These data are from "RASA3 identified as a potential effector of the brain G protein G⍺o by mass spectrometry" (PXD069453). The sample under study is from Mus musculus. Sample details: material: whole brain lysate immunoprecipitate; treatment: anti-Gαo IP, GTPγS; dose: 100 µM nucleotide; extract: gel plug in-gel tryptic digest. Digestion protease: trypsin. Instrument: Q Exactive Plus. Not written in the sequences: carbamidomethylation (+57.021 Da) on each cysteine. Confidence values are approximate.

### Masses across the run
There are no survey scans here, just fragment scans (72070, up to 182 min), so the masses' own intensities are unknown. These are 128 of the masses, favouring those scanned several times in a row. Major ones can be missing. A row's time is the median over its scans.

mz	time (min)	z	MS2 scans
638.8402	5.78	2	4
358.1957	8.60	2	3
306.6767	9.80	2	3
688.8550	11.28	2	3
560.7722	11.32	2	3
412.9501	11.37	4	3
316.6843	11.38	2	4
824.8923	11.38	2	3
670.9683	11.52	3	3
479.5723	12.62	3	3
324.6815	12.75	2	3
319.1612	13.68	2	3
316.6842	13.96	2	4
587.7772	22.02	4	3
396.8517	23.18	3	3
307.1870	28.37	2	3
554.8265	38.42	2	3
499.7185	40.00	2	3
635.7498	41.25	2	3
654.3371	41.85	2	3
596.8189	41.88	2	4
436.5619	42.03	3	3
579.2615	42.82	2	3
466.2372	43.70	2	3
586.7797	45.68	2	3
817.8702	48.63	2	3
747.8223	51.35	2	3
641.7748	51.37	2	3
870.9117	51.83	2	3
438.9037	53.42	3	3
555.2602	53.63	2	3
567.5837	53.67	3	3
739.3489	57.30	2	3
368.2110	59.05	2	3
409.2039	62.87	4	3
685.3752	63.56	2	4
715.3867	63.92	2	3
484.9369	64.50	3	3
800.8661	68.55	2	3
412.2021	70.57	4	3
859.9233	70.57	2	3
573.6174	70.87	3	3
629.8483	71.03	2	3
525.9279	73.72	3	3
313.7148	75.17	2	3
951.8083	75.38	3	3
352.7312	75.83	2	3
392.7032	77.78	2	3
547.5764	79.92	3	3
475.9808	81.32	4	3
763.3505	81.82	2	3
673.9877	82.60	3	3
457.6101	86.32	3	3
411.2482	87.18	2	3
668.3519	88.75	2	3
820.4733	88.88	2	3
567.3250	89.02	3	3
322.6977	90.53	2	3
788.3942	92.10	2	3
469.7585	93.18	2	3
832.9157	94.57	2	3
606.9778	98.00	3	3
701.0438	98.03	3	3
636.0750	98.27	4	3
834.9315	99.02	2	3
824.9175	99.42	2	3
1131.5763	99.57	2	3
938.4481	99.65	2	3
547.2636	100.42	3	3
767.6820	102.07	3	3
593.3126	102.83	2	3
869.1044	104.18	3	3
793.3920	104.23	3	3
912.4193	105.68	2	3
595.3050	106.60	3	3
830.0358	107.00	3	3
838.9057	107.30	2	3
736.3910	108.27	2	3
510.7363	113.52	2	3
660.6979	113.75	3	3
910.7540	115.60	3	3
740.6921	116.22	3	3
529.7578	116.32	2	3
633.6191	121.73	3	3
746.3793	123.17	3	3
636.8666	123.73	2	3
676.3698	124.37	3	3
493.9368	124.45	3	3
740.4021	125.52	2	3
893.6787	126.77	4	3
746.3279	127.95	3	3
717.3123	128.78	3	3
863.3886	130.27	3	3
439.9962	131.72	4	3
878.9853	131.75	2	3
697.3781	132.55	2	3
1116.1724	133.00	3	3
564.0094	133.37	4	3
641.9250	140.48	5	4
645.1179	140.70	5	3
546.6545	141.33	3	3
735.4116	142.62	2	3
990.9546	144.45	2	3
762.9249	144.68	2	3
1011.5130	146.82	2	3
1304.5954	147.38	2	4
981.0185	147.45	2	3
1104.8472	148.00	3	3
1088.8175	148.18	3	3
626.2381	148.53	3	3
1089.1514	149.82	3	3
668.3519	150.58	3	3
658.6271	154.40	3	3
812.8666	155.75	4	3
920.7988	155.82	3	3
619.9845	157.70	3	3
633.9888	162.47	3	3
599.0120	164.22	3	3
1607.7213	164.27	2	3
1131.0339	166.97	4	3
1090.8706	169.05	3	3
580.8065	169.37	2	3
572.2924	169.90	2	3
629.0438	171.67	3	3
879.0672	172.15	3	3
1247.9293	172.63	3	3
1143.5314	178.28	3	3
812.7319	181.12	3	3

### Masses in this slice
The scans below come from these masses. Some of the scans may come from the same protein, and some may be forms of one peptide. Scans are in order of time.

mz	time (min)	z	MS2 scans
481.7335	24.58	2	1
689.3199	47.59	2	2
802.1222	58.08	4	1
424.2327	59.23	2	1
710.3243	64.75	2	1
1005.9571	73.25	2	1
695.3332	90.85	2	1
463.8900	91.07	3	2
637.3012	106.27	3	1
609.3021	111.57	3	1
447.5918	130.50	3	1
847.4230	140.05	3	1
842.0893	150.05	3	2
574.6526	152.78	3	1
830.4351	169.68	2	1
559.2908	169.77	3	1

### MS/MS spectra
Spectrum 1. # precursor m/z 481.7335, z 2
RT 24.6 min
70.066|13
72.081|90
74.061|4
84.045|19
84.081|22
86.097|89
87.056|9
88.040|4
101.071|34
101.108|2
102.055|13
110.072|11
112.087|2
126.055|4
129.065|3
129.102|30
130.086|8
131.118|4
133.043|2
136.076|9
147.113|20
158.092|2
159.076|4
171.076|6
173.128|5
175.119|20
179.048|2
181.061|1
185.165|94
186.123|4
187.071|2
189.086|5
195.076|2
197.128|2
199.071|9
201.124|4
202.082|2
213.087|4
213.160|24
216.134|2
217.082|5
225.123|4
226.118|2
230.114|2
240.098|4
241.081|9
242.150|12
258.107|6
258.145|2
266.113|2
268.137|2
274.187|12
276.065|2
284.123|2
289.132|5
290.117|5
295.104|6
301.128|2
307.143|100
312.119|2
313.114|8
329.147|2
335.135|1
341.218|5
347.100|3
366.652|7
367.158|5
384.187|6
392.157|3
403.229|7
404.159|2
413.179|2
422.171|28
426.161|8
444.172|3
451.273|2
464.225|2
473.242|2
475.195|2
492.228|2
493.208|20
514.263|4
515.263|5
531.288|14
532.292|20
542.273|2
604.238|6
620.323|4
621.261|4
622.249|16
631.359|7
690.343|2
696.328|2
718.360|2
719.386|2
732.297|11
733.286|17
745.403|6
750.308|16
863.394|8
Ions assigned: 72.081 immonium V | 84.045 immonium E-H2O | 84.081 immonium K-NH3 | 86.097 immonium L/I | 101.071 immonium Q | 101.108 immonium K | 102.055 immonium E | 129.102 y1-H2O | 130.086 y1-NH3 | 133.043 immonium C(cam) | 147.113 y1 | 159.076 int AN(+0.98)-CO | 185.165 a2 | 187.071 int AN(+0.98) | 213.160 b2 | 230.114 int QE-CO | 240.098 int QE-H2O | 242.150 int LQ | 258.107 int QE | 276.065 int N(+0.98)C | 289.132 y2-H2O | 290.117 y2-NH3 | 307.143 y2 | 329.147 int QEA | 341.218 b3 | 347.100 int AN(+0.98)C | 366.652 y6-H2O^2 | 404.159 y3-H2O | 422.171 y3 | 444.172 int QEAN(+0.98) | 475.195 y4-H2O | 493.208 y4 | 604.238 y5-H2O | 622.249 y5 | 732.297 y6-H2O | 733.286 y6-NH3 | 750.308 y6 | 863.394 y7
Candidate sequences:
- VLQEAN(+0.98)CK - 0.99

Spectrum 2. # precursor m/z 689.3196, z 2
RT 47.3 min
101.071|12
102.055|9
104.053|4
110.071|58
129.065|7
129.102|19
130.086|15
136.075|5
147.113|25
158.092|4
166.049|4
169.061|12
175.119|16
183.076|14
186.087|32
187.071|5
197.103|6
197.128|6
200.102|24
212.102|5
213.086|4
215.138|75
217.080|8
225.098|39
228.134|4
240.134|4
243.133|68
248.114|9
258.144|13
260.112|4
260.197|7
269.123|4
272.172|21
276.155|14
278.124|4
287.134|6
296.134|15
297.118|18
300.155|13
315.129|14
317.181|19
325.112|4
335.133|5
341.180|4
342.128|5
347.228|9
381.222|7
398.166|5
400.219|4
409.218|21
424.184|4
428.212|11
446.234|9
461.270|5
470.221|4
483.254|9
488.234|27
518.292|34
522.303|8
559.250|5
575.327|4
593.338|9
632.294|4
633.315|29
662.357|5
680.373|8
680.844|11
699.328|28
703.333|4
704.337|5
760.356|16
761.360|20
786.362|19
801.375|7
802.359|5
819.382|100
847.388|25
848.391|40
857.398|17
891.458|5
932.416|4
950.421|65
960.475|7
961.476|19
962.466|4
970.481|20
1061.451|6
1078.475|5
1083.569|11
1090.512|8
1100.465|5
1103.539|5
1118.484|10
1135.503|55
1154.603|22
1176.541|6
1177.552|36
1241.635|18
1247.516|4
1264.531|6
Ions assigned: 101.071 immonium Q | 102.055 immonium E | 104.053 immonium M | 129.102 y1-H2O | 130.086 y1-NH3 | 147.113 y1 | 215.138 a2 | 243.133 b2 | 260.197 y2 | 297.118 int EGQ-H2O | 300.155 b3 | 315.129 int EGQ | 347.228 y3 | 400.219 a4 | 428.212 b4 | 461.270 y4 | 518.292 y5 | 559.250 b5 | 633.315 y6 | 801.375 y8-H2O | 802.359 y8-NH3 | 819.382 y8 | 932.416 y9-H2O | 950.421 y9 | 1061.451 y10-NH3 | 1078.475 y10 | 1118.484 y11-NH3 | 1135.503 y11 | 1247.516 y12-NH3
Candidate sequences:
- LEGQMGEDGNSIK - 0.99

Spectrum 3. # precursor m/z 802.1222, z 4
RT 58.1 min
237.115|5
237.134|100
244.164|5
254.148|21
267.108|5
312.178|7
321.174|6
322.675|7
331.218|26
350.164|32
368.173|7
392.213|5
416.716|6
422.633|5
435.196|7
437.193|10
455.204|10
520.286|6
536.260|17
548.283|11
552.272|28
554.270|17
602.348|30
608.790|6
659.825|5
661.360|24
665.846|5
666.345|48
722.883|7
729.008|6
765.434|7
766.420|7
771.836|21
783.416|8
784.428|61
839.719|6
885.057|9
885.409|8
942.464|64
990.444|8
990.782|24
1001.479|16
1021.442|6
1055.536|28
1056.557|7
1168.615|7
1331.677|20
Ions assigned: 237.134 b2 | 322.675 y5^2 | 331.218 y2 | 350.164 b3-H2O | 368.173 b3 | 416.716 y7^2 | 437.193 b4-H2O | 455.204 b4 | 536.260 b5-H2O | 552.272 y10^2 | 554.270 b5 | 729.008 y20^3 | 990.444 y28^3 | 990.782 y28^3 iso1 | 1021.442 b10
Candidate sequences:
- HVMSVHASGDASHTARDEVDAAESTPTDRR - 0.90

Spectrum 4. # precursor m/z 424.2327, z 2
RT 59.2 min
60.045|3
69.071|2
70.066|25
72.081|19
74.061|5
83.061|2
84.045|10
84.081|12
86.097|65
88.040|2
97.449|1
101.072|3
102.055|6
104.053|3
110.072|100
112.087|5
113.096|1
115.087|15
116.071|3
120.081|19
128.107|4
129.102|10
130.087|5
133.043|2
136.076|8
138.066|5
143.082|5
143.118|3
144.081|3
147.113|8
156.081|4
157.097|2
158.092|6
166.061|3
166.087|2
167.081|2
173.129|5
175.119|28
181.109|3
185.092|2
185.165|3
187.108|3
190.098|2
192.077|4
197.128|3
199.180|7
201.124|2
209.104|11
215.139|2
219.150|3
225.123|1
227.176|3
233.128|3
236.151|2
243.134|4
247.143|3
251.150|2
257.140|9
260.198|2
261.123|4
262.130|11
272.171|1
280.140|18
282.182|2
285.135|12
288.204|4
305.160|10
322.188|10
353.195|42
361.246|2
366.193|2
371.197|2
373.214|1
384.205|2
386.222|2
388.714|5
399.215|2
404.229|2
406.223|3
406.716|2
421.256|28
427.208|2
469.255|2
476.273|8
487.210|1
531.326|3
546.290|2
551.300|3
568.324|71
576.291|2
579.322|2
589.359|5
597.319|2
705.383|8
Ions assigned: 72.081 immonium V | 110.072 immonium H | 112.087 immonium R-NH3 | 115.087 a2 | 120.081 immonium F | 143.082 b2 | 158.092 y1-NH3 | 175.119 y1 | 181.109 int AH-CO | 209.104 int AH | 219.150 int FV-CO | 247.143 int FV | 257.140 int HF-CO | 262.130 b3-H2O | 280.140 b3 | 285.135 int HF | 305.160 y2-NH3 | 322.188 y2 | 353.195 y5^2 | 384.205 int HFV | 388.714 y6^2 | 399.215 a4 | 404.229 y3-NH3 | 421.256 y3 | 427.208 b4 | 551.300 y4-NH3 | 568.324 y4 | 705.383 y5
Candidate sequences:
- AAHFVFR - 0.99

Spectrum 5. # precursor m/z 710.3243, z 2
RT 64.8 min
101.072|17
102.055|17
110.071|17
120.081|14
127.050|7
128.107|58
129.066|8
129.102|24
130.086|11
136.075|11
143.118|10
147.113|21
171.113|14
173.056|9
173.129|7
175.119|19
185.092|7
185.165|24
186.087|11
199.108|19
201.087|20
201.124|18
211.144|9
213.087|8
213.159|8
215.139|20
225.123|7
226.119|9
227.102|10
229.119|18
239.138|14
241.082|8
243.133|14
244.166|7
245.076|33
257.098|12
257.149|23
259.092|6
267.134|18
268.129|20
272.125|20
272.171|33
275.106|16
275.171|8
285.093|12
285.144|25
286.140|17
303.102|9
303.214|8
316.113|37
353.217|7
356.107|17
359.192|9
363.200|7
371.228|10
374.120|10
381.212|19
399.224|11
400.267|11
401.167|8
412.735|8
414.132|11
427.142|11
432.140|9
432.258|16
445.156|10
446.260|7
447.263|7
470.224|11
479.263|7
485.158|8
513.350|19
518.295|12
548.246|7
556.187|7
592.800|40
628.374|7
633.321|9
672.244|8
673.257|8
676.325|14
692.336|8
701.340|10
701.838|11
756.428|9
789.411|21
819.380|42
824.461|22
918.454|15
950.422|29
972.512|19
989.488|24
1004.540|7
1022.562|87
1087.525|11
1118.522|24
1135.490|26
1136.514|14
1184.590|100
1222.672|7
Against scan 2, this peptide measures about 42.01 Da heavier. The peaks in common include scan 2's y1, y5, y6, y8, y9 and y11. Moved by the same mass: that scan's b2 to 285.144, b4 to 470.224.
Ions assigned: 101.072 immonium Q | 102.055 immonium E | 128.107 a1 | 129.102 y1-H2O | 130.086 y1-NH3 | 147.113 y1 | 257.149 a2 | 267.134 b2-H2O | 285.144 b2 | 470.224 b4 | 518.295 y5 | 633.321 y6 | 819.380 y8 | 950.422 y9 | 1135.490 y11
Candidate sequences:
- (+42.01)-LEGQMGEDGNSIK - 0.75

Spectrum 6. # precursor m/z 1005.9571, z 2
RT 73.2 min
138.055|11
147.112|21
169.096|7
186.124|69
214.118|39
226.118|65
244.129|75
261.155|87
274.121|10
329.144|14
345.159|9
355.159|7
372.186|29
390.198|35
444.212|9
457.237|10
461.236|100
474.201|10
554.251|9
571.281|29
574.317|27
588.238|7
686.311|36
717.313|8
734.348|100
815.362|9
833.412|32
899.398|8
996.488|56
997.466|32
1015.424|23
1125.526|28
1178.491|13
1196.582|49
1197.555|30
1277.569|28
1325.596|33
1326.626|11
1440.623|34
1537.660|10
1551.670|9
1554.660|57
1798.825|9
Ions assigned: 147.112 y1 | 186.124 a2 | 214.118 b2 | 244.129 y2-NH3 | 261.155 y2 | 274.121 int CI | 329.144 b3 | 345.159 int CIA | 372.186 y3-H2O | 390.198 y3 | 444.212 y4-NH3 | 457.237 b4 | 461.236 y4 | 474.201 int CIAE | 554.251 b5-NH3 | 571.281 b5 | 574.317 y5 | 686.311 b6 | 717.313 y6-NH3 | 734.348 y6 | 815.362 b7 | 833.412 y7 | 899.398 y15^2 | 996.488 y8 | 1015.424 b9 | 1125.526 y9 | 1178.491 b10 | 1277.569 b11 | 1325.596 y11 | 1440.623 y12 | 1537.660 y13-NH3 | 1554.660 y13
Candidate sequences:
- NVDKNDEAEYVCIAENK - 0.99

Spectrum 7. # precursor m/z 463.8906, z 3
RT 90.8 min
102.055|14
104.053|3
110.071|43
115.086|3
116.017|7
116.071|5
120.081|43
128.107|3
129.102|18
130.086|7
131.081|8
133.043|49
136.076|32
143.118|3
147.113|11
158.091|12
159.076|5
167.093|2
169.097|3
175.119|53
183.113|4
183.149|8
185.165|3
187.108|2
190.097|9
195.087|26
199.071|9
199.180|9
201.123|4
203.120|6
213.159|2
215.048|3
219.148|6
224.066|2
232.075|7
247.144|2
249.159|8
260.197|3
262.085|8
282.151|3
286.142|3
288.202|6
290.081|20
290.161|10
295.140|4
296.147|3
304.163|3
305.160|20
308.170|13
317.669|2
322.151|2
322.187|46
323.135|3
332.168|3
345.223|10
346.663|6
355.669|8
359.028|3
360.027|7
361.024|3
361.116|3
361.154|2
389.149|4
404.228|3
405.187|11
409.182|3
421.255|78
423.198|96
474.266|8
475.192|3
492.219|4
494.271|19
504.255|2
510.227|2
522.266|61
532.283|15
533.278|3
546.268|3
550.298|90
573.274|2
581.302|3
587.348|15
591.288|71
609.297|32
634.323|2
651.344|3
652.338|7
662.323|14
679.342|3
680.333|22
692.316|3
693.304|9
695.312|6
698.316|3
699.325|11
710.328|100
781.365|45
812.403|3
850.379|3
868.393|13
Ions assigned: 102.055 immonium E | 110.071 immonium H | 120.081 immonium F | 131.081 int SA-CO | 133.043 immonium C(cam) | 158.091 y1-NH3 | 159.076 int SA | 167.093 a2 | 169.097 int VS-H2O | 175.119 y1 | 187.108 int VS | 195.087 b2 | 219.148 int VF-CO | 232.075 int AC | 247.144 int VF | 262.085 int CE-CO | 290.081 int CE | 290.161 b3-H2O | 296.147 b6-H2O^2 | 305.160 y2-NH3 | 308.170 b3 | 322.187 y2 | 346.663 y5-H2O^2 | 355.669 y5^2 | 361.116 int ACE | 389.149 int CEV | 404.228 y3-NH3 | 405.187 b4-H2O | 421.255 y3 | 423.198 b4 | 494.271 a5 | 504.255 b5-H2O | 522.266 b5 | 532.283 y4-H2O | 550.298 y4 | 581.302 a6 | 591.288 b6-H2O | 609.297 b6 | 652.338 a7 | 662.323 b7-H2O | 680.333 b7 | 692.316 y5-H2O | 693.304 y5-NH3 | 710.328 y5 | 781.365 y6 | 850.379 y7-H2O | 868.393 y7
Candidate sequences:
- HGLDVSACEVFR - 0.99

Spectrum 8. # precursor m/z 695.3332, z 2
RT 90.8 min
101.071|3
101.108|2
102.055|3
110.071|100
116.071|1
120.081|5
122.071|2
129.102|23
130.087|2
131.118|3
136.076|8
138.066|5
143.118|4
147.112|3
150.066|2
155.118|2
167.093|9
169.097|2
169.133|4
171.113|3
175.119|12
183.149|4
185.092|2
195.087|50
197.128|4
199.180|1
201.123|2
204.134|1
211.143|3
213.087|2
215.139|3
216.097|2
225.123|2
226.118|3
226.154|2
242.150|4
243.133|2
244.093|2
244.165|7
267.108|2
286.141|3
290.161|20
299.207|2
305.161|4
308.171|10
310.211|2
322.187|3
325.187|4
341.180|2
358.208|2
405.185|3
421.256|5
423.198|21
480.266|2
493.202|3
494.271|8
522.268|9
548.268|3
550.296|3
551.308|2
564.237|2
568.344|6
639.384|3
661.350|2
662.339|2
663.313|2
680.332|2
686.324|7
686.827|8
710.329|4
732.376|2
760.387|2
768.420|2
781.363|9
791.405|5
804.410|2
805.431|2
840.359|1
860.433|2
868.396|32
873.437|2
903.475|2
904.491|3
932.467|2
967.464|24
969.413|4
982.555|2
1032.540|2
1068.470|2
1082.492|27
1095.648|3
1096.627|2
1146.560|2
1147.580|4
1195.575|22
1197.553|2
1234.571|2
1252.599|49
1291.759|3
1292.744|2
The same neutral mass as scan 7, in a different charge state and at about the same time. The peaks in common include scan 7's b7, y1, y2, y3, y4, y5, y6 and y7.
Ions assigned: 102.055 immonium E | 110.071 immonium H | 120.081 immonium F | 143.118 int GL-CO | 167.093 a2 | 171.113 int GL | 175.119 y1 | 195.087 b2 | 286.141 int GLD | 290.161 b3-H2O | 305.161 y2-NH3 | 308.171 b3 | 322.187 y2 | 405.185 b4-H2O | 421.256 y3 | 423.198 b4 | 494.271 a5 | 522.268 b5 | 550.296 y4 | 680.332 b7 | 686.324 precursor-H2O^2 | 686.827 precursor-H2O^2 iso1 | 710.329 y5 | 781.363 y6 | 840.359 b8 | 868.396 y7 | 967.464 y8 | 969.413 b9 | 1068.470 b10 | 1082.492 y9 | 1195.575 y10 | 1252.599 y11
Candidate sequences:
- HGLDVSACEVFR - 0.99

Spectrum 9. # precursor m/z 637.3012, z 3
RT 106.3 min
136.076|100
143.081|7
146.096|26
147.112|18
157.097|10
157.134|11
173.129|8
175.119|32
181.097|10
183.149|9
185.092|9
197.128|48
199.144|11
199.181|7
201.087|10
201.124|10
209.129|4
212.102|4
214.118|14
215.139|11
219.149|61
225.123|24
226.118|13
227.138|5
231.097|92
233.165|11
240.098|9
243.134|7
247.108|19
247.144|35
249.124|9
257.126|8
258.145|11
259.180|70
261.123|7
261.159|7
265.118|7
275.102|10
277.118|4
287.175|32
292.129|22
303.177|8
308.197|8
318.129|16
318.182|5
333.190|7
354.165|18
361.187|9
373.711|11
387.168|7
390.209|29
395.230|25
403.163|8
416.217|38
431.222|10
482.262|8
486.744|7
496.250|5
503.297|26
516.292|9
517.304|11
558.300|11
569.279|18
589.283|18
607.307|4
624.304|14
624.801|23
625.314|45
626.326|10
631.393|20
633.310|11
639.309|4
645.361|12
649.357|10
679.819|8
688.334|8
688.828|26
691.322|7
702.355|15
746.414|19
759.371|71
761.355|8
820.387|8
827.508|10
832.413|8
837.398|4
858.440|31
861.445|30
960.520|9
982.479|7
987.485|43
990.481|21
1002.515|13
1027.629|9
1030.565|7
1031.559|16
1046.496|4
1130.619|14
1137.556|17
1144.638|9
Ions assigned: 136.076 immonium Y | 175.119 y1 | 197.128 a2 | 225.123 b2 | 303.177 y2 | 354.165 b3 | 373.711 y6^2 | 390.209 y3 | 431.222 y7^2 | 486.744 y8-H2O^2 | 503.297 y4 | 569.279 y9^2 | 624.304 y10-H2O^2 | 624.801 y10-NH3^2 | 631.393 y5 | 633.310 y10^2 | 688.334 y11-H2O^2 | 688.828 y11-NH3^2 | 746.414 y6 | 861.445 y7 | 990.481 y8 | 1137.556 y9
Candidate sequences:
- (-17.03)-QLEYQQFEDDKLSQR - 0.99

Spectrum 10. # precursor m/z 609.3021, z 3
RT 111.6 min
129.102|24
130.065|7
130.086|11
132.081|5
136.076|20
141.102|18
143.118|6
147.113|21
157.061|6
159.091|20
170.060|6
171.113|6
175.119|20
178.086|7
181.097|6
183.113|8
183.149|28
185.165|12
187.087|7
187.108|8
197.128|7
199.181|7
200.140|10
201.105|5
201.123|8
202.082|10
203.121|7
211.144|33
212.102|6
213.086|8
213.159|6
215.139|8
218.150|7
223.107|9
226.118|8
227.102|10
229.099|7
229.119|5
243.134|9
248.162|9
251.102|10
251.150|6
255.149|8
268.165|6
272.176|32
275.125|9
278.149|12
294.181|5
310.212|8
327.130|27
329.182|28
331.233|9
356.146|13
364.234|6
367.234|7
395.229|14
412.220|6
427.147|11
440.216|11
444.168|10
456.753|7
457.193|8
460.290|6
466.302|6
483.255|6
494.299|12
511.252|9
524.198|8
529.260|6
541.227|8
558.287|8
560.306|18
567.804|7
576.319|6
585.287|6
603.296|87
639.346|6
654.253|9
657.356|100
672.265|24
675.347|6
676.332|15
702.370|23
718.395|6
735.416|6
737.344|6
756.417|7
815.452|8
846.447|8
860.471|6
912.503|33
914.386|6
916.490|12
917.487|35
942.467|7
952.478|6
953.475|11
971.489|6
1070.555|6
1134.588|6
Ions assigned: 129.102 y1-H2O | 130.086 y1-NH3 | 147.113 y1 | 248.162 y2 | 310.212 int PLV | 356.146 int PEE | 427.147 b4-NH3 | 444.168 b4 | 456.753 y8^2 | 457.193 int PEET | 524.198 b5-NH3 | 541.227 b5 | 585.287 y5-H2O | 603.296 y5 | 654.253 b6-H2O | 672.265 b6 | 702.370 y6 | 815.452 y7 | 912.503 y8 | 914.386 b8
Candidate sequences:
- QEDAPMIEPLVPEETK - 0.99

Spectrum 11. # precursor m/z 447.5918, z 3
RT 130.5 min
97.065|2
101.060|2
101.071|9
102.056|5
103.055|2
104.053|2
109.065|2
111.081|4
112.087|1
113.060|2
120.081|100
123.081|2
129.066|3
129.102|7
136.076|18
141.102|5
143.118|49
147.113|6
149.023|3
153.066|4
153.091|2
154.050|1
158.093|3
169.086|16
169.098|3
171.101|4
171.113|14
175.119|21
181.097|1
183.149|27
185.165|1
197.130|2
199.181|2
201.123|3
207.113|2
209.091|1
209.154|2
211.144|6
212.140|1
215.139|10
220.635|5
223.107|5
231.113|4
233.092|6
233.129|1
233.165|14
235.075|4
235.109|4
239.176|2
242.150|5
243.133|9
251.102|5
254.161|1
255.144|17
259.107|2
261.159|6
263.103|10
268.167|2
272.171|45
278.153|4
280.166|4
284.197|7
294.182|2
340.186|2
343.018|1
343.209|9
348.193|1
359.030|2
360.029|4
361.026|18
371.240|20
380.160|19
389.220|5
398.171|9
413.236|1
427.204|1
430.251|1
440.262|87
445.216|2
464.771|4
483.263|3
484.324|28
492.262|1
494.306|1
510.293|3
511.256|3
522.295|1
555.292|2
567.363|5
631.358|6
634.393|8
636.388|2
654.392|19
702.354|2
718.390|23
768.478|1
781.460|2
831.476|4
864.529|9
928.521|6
Ions assigned: 102.056 immonium E | 104.053 immonium M | 112.087 immonium R-NH3 | 143.118 a2 | 158.093 y1-NH3 | 171.113 b2 | 175.119 y1 | 254.161 y2-H2O | 255.144 y2-NH3 | 272.171 y2 | 284.197 b3 | 340.186 int IEP | 371.240 y3 | 413.236 b4 | 464.771 y8^2 | 484.324 y4 | 510.293 b5 | 567.363 y5-CH4SO | 631.358 y5 | 654.392 y6-CH4SO | 718.390 y6 | 831.476 y7 | 864.529 y8-CH4SO | 928.521 y8
Candidate sequences:
- GLIEPISM(+15.99)IVPR - 0.99

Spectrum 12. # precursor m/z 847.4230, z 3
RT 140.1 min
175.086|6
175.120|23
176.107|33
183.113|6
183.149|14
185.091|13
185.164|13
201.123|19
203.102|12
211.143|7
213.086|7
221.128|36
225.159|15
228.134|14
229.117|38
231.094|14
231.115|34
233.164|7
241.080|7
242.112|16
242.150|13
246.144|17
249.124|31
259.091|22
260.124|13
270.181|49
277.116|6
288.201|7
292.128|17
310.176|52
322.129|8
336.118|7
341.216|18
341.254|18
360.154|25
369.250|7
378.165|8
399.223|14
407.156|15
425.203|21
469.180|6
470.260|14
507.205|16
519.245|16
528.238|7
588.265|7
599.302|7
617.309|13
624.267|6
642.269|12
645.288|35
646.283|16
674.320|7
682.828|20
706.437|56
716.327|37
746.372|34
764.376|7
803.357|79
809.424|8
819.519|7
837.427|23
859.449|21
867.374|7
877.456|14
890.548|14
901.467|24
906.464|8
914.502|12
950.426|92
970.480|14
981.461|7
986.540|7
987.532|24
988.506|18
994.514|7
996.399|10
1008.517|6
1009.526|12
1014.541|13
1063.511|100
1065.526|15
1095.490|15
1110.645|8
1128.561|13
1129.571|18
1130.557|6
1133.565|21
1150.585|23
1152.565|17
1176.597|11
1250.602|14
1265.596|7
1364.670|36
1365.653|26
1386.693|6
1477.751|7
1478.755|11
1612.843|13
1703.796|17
Ions assigned: 270.181 b3 | 292.128 int AGY | 310.176 y2 | 336.118 int GYD | 341.216 int NIL | 341.254 a4 | 369.250 b4 | 399.223 int GLVE | 407.156 int AGYD | 425.203 y3 | 469.180 int EW(+15.99)H | 528.238 int PTTNN | 588.265 y4 | 645.288 y5 | 674.320 b12-NH3^2 | 682.828 b12^2 | 716.327 y6 | 803.357 y7 | 837.427 b7 | 950.426 y8 | 1063.511 y9 | 1176.597 y10 | 1364.670 b12 | 1477.751 b13 | 1478.755 b13 iso1
Candidate sequences:
- VGLVEW(+15.99)HPTTNNILFSAGYDYK - 0.70

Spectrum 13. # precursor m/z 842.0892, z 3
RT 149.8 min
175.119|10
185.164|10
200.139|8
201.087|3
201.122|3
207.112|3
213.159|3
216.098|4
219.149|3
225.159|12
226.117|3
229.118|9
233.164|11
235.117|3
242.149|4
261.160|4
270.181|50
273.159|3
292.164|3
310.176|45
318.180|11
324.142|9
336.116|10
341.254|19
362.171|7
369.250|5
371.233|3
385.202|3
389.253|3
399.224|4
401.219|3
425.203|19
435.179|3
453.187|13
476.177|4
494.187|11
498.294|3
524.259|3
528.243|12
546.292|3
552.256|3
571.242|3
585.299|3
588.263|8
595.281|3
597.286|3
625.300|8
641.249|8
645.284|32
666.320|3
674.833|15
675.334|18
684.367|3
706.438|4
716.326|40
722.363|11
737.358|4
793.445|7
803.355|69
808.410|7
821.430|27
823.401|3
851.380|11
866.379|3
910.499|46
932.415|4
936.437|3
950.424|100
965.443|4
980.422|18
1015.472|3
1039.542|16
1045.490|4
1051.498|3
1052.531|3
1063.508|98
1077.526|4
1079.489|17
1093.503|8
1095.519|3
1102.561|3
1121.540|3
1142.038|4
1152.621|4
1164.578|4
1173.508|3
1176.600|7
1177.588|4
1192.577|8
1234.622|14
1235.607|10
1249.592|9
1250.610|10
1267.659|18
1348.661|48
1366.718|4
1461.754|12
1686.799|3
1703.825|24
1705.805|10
Ions assigned: 185.164 int LV-CO | 201.122 int VE-CO | 213.159 int LV | 216.098 int TN | 229.118 int VE | 233.164 int LF-CO | 235.117 int HP | 261.160 int LF | 270.181 b3 | 292.164 y2-H2O | 310.176 y2 | 324.142 int WH | 336.116 int GYD | 341.254 a4 | 369.250 b4 | 399.224 int GLVE | 425.203 y3 | 435.179 int EWH-H2O | 453.187 int EWH | 498.294 b5 | 528.243 int PTTNN | 552.256 int VEWH | 571.242 y4-NH3 | 588.263 y4 | 645.284 y5 | 666.320 b12-NH3^2 | 674.833 b12^2 | 675.334 b12^2 iso1 | 684.367 b6 | 716.326 y6 | 722.363 b13-H2O^2 | 803.355 y7 | 821.430 b7 | 932.415 y8-H2O | 950.424 y8 | 1045.490 y9-H2O | 1063.508 y9 | 1102.561 b10-H2O | 1176.600 y10 | 1234.622 b11 | 1348.661 b12 | 1461.754 b13 | 1686.799 y15-NH3 | 1703.825 y15
Candidate sequences:
- VGLVEWHPTTNNILFSAGYDYK - 0.99

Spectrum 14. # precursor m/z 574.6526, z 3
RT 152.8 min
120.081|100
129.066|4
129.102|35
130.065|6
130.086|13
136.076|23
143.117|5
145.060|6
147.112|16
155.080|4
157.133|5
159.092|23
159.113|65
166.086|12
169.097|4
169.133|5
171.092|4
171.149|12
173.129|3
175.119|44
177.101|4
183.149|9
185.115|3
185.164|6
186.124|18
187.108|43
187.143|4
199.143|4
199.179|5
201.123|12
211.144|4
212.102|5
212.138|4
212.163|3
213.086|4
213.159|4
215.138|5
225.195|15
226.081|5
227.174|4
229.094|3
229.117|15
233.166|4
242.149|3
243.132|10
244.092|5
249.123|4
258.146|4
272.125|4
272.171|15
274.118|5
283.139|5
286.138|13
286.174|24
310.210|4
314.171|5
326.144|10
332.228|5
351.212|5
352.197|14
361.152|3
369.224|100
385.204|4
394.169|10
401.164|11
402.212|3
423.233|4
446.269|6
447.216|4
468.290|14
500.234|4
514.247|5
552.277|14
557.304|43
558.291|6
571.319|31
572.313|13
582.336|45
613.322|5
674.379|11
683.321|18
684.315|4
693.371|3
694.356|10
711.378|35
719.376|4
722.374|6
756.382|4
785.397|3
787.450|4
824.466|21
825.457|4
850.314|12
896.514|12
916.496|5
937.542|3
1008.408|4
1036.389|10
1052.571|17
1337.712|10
Ions assigned: 159.113 a2 | 169.097 b2-H2O | 171.149 int VV-CO | 175.119 y1 | 185.115 y3^2 | 187.108 b2 | 199.143 int VV | 199.179 int LL-CO | 201.123 int ID-CO | 215.138 int LE-CO | 226.081 int EN-H2O | 227.174 int LL | 229.117 int ID | 243.132 int LE | 244.092 int EN | 272.125 int VN(+0.98)G | 272.171 y2 | 286.138 int N(+0.98)GI | 286.174 b3 | 314.171 int VVN(+0.98) | 351.212 y3-H2O | 352.197 y3-NH3 | 369.224 y3 | 401.164 int N(+0.98)GID | 468.290 y4 | 582.336 y5 | 693.371 y6-H2O | 694.356 y6-NH3 | 711.378 y6 | 785.397 b8 | 824.466 y7 | 937.542 y8 | 1052.571 y9 | 1337.712 y12
Candidate sequences:
- SVVVN(+0.98)GIDLLENVPPR - 0.95

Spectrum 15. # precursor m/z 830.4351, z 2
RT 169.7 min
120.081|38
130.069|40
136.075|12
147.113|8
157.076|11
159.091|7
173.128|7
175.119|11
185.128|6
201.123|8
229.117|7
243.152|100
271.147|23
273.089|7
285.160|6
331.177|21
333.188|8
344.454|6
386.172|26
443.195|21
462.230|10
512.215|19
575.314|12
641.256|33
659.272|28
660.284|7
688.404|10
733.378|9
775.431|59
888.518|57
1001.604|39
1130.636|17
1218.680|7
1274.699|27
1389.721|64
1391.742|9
Ions assigned: 173.128 int LS-CO | 175.119 y1 | 201.123 int LS | 243.152 a2 | 271.147 b2 | 333.188 y3 | 386.172 b3 | 443.195 b4 | 462.230 y4 | 512.215 b5-H2O | 575.314 y5 | 641.256 b6-H2O | 659.272 b6 | 688.404 y6 | 775.431 y7 | 888.518 y8 | 1001.604 y9 | 1130.636 y10 | 1274.699 y12 | 1389.721 y13
Candidate sequences:
- (+26.02)-LMDGSEILSLLESAR - 0.85

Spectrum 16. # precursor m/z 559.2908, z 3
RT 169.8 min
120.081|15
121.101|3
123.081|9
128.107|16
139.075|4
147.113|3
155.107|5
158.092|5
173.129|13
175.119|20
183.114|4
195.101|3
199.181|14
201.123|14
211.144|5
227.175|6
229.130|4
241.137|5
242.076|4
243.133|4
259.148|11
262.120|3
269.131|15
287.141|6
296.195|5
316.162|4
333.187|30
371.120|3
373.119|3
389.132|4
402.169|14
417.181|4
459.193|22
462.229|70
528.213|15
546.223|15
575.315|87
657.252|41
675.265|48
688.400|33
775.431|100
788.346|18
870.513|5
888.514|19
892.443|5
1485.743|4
Compared with scan 15, this peptide measures about 15.99 Da heavier. Shared peaks include that scan's y1, y3, y4, y5, y6, y7 and y8. Moved by the same mass: that scan's b2 to 287.141, b3 to 402.169, b4 to 459.193, b6 to 675.265.
Ions assigned: 158.092 y1-NH3 | 173.129 int LS-CO | 175.119 y1 | 183.114 int LS-H2O | 199.181 int IL-CO | 201.123 int LS | 227.175 int IL | 229.130 y2-NH3 | 243.133 int EI | 259.148 a2 | 269.131 b2-H2O | 287.141 b2 | 316.162 y3-NH3 | 333.187 y3 | 389.132 int DGSE | 402.169 b3 | 459.193 b4 | 462.229 y4 | 528.213 b5-H2O | 546.223 b5 | 575.315 y5 | 657.252 b6-H2O | 675.265 b6 | 688.400 y6 | 775.431 y7 | 788.346 b7 | 888.514 y8
Candidate sequences:
- (+26.02)-LM(+15.99)DGSEILSLLESAR - 0.90

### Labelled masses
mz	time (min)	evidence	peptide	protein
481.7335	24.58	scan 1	VLQEAN(+0.98)CK	Coro2b
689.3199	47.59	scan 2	LEGQMGEDGNSIK	Ncam1
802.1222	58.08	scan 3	HVMSVHASGDASHTARDEVDAAESTPTDRR	Epb41l3
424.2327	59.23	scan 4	AAHFVFR	Ncam1
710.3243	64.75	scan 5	(+42.01)-LEGQMGEDGNSIK (uncertain)	Ncam1, if the peptide is right
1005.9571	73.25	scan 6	NVDKNDEAEYVCIAENK	Ncam1
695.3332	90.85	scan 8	HGLDVSACEVFR	Coro2b
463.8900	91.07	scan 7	HGLDVSACEVFR	Coro2b
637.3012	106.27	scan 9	(-17.03)-QLEYQQFEDDKLSQR	Epb41l3
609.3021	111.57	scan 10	QEDAPMIEPLVPEETK	Epb41l3
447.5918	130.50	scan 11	GLIEPISM(+15.99)IVPR	Coro2b
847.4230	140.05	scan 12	VGLVEW(+15.99)HPTTNNILFSAGYDYK (uncertain)	Coro2b, if the peptide is right
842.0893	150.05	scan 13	VGLVEWHPTTNNILFSAGYDYK	Coro2b
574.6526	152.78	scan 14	SVVVN(+0.98)GIDLLENVPPR	Coro2b
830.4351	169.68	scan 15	(+26.02)-LMDGSEILSLLESAR	Epb41l3
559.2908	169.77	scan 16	(+26.02)-LM(+15.99)DGSEILSLLESAR	Epb41l3

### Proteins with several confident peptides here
- Scans 1, 7, 8, 11, 13 and 14: 5 peptides of Coronin-2B (Coro2b, Q8BH44). These scans cover residues 140-161, 214-221, 328-339, 348-359 and 418-433 of its 480 residues. Scan 12 may belong here too.
- Scans 2, 4 and 6: 3 peptides of Neural cell adhesion molecule 1 (Ncam1, P13595). These scans cover residues 277-293, 607-619 and 685-691 of its 1115 residues. Scan 5 may belong here too.
- Scans 3, 9, 10, 15 and 16: 4 peptides of Band 4.1-like protein 3 (Epb41l3, Q9WV92). These scans cover residues 84-98, 609-624, 631-645 and 701-730 of its 929 residues.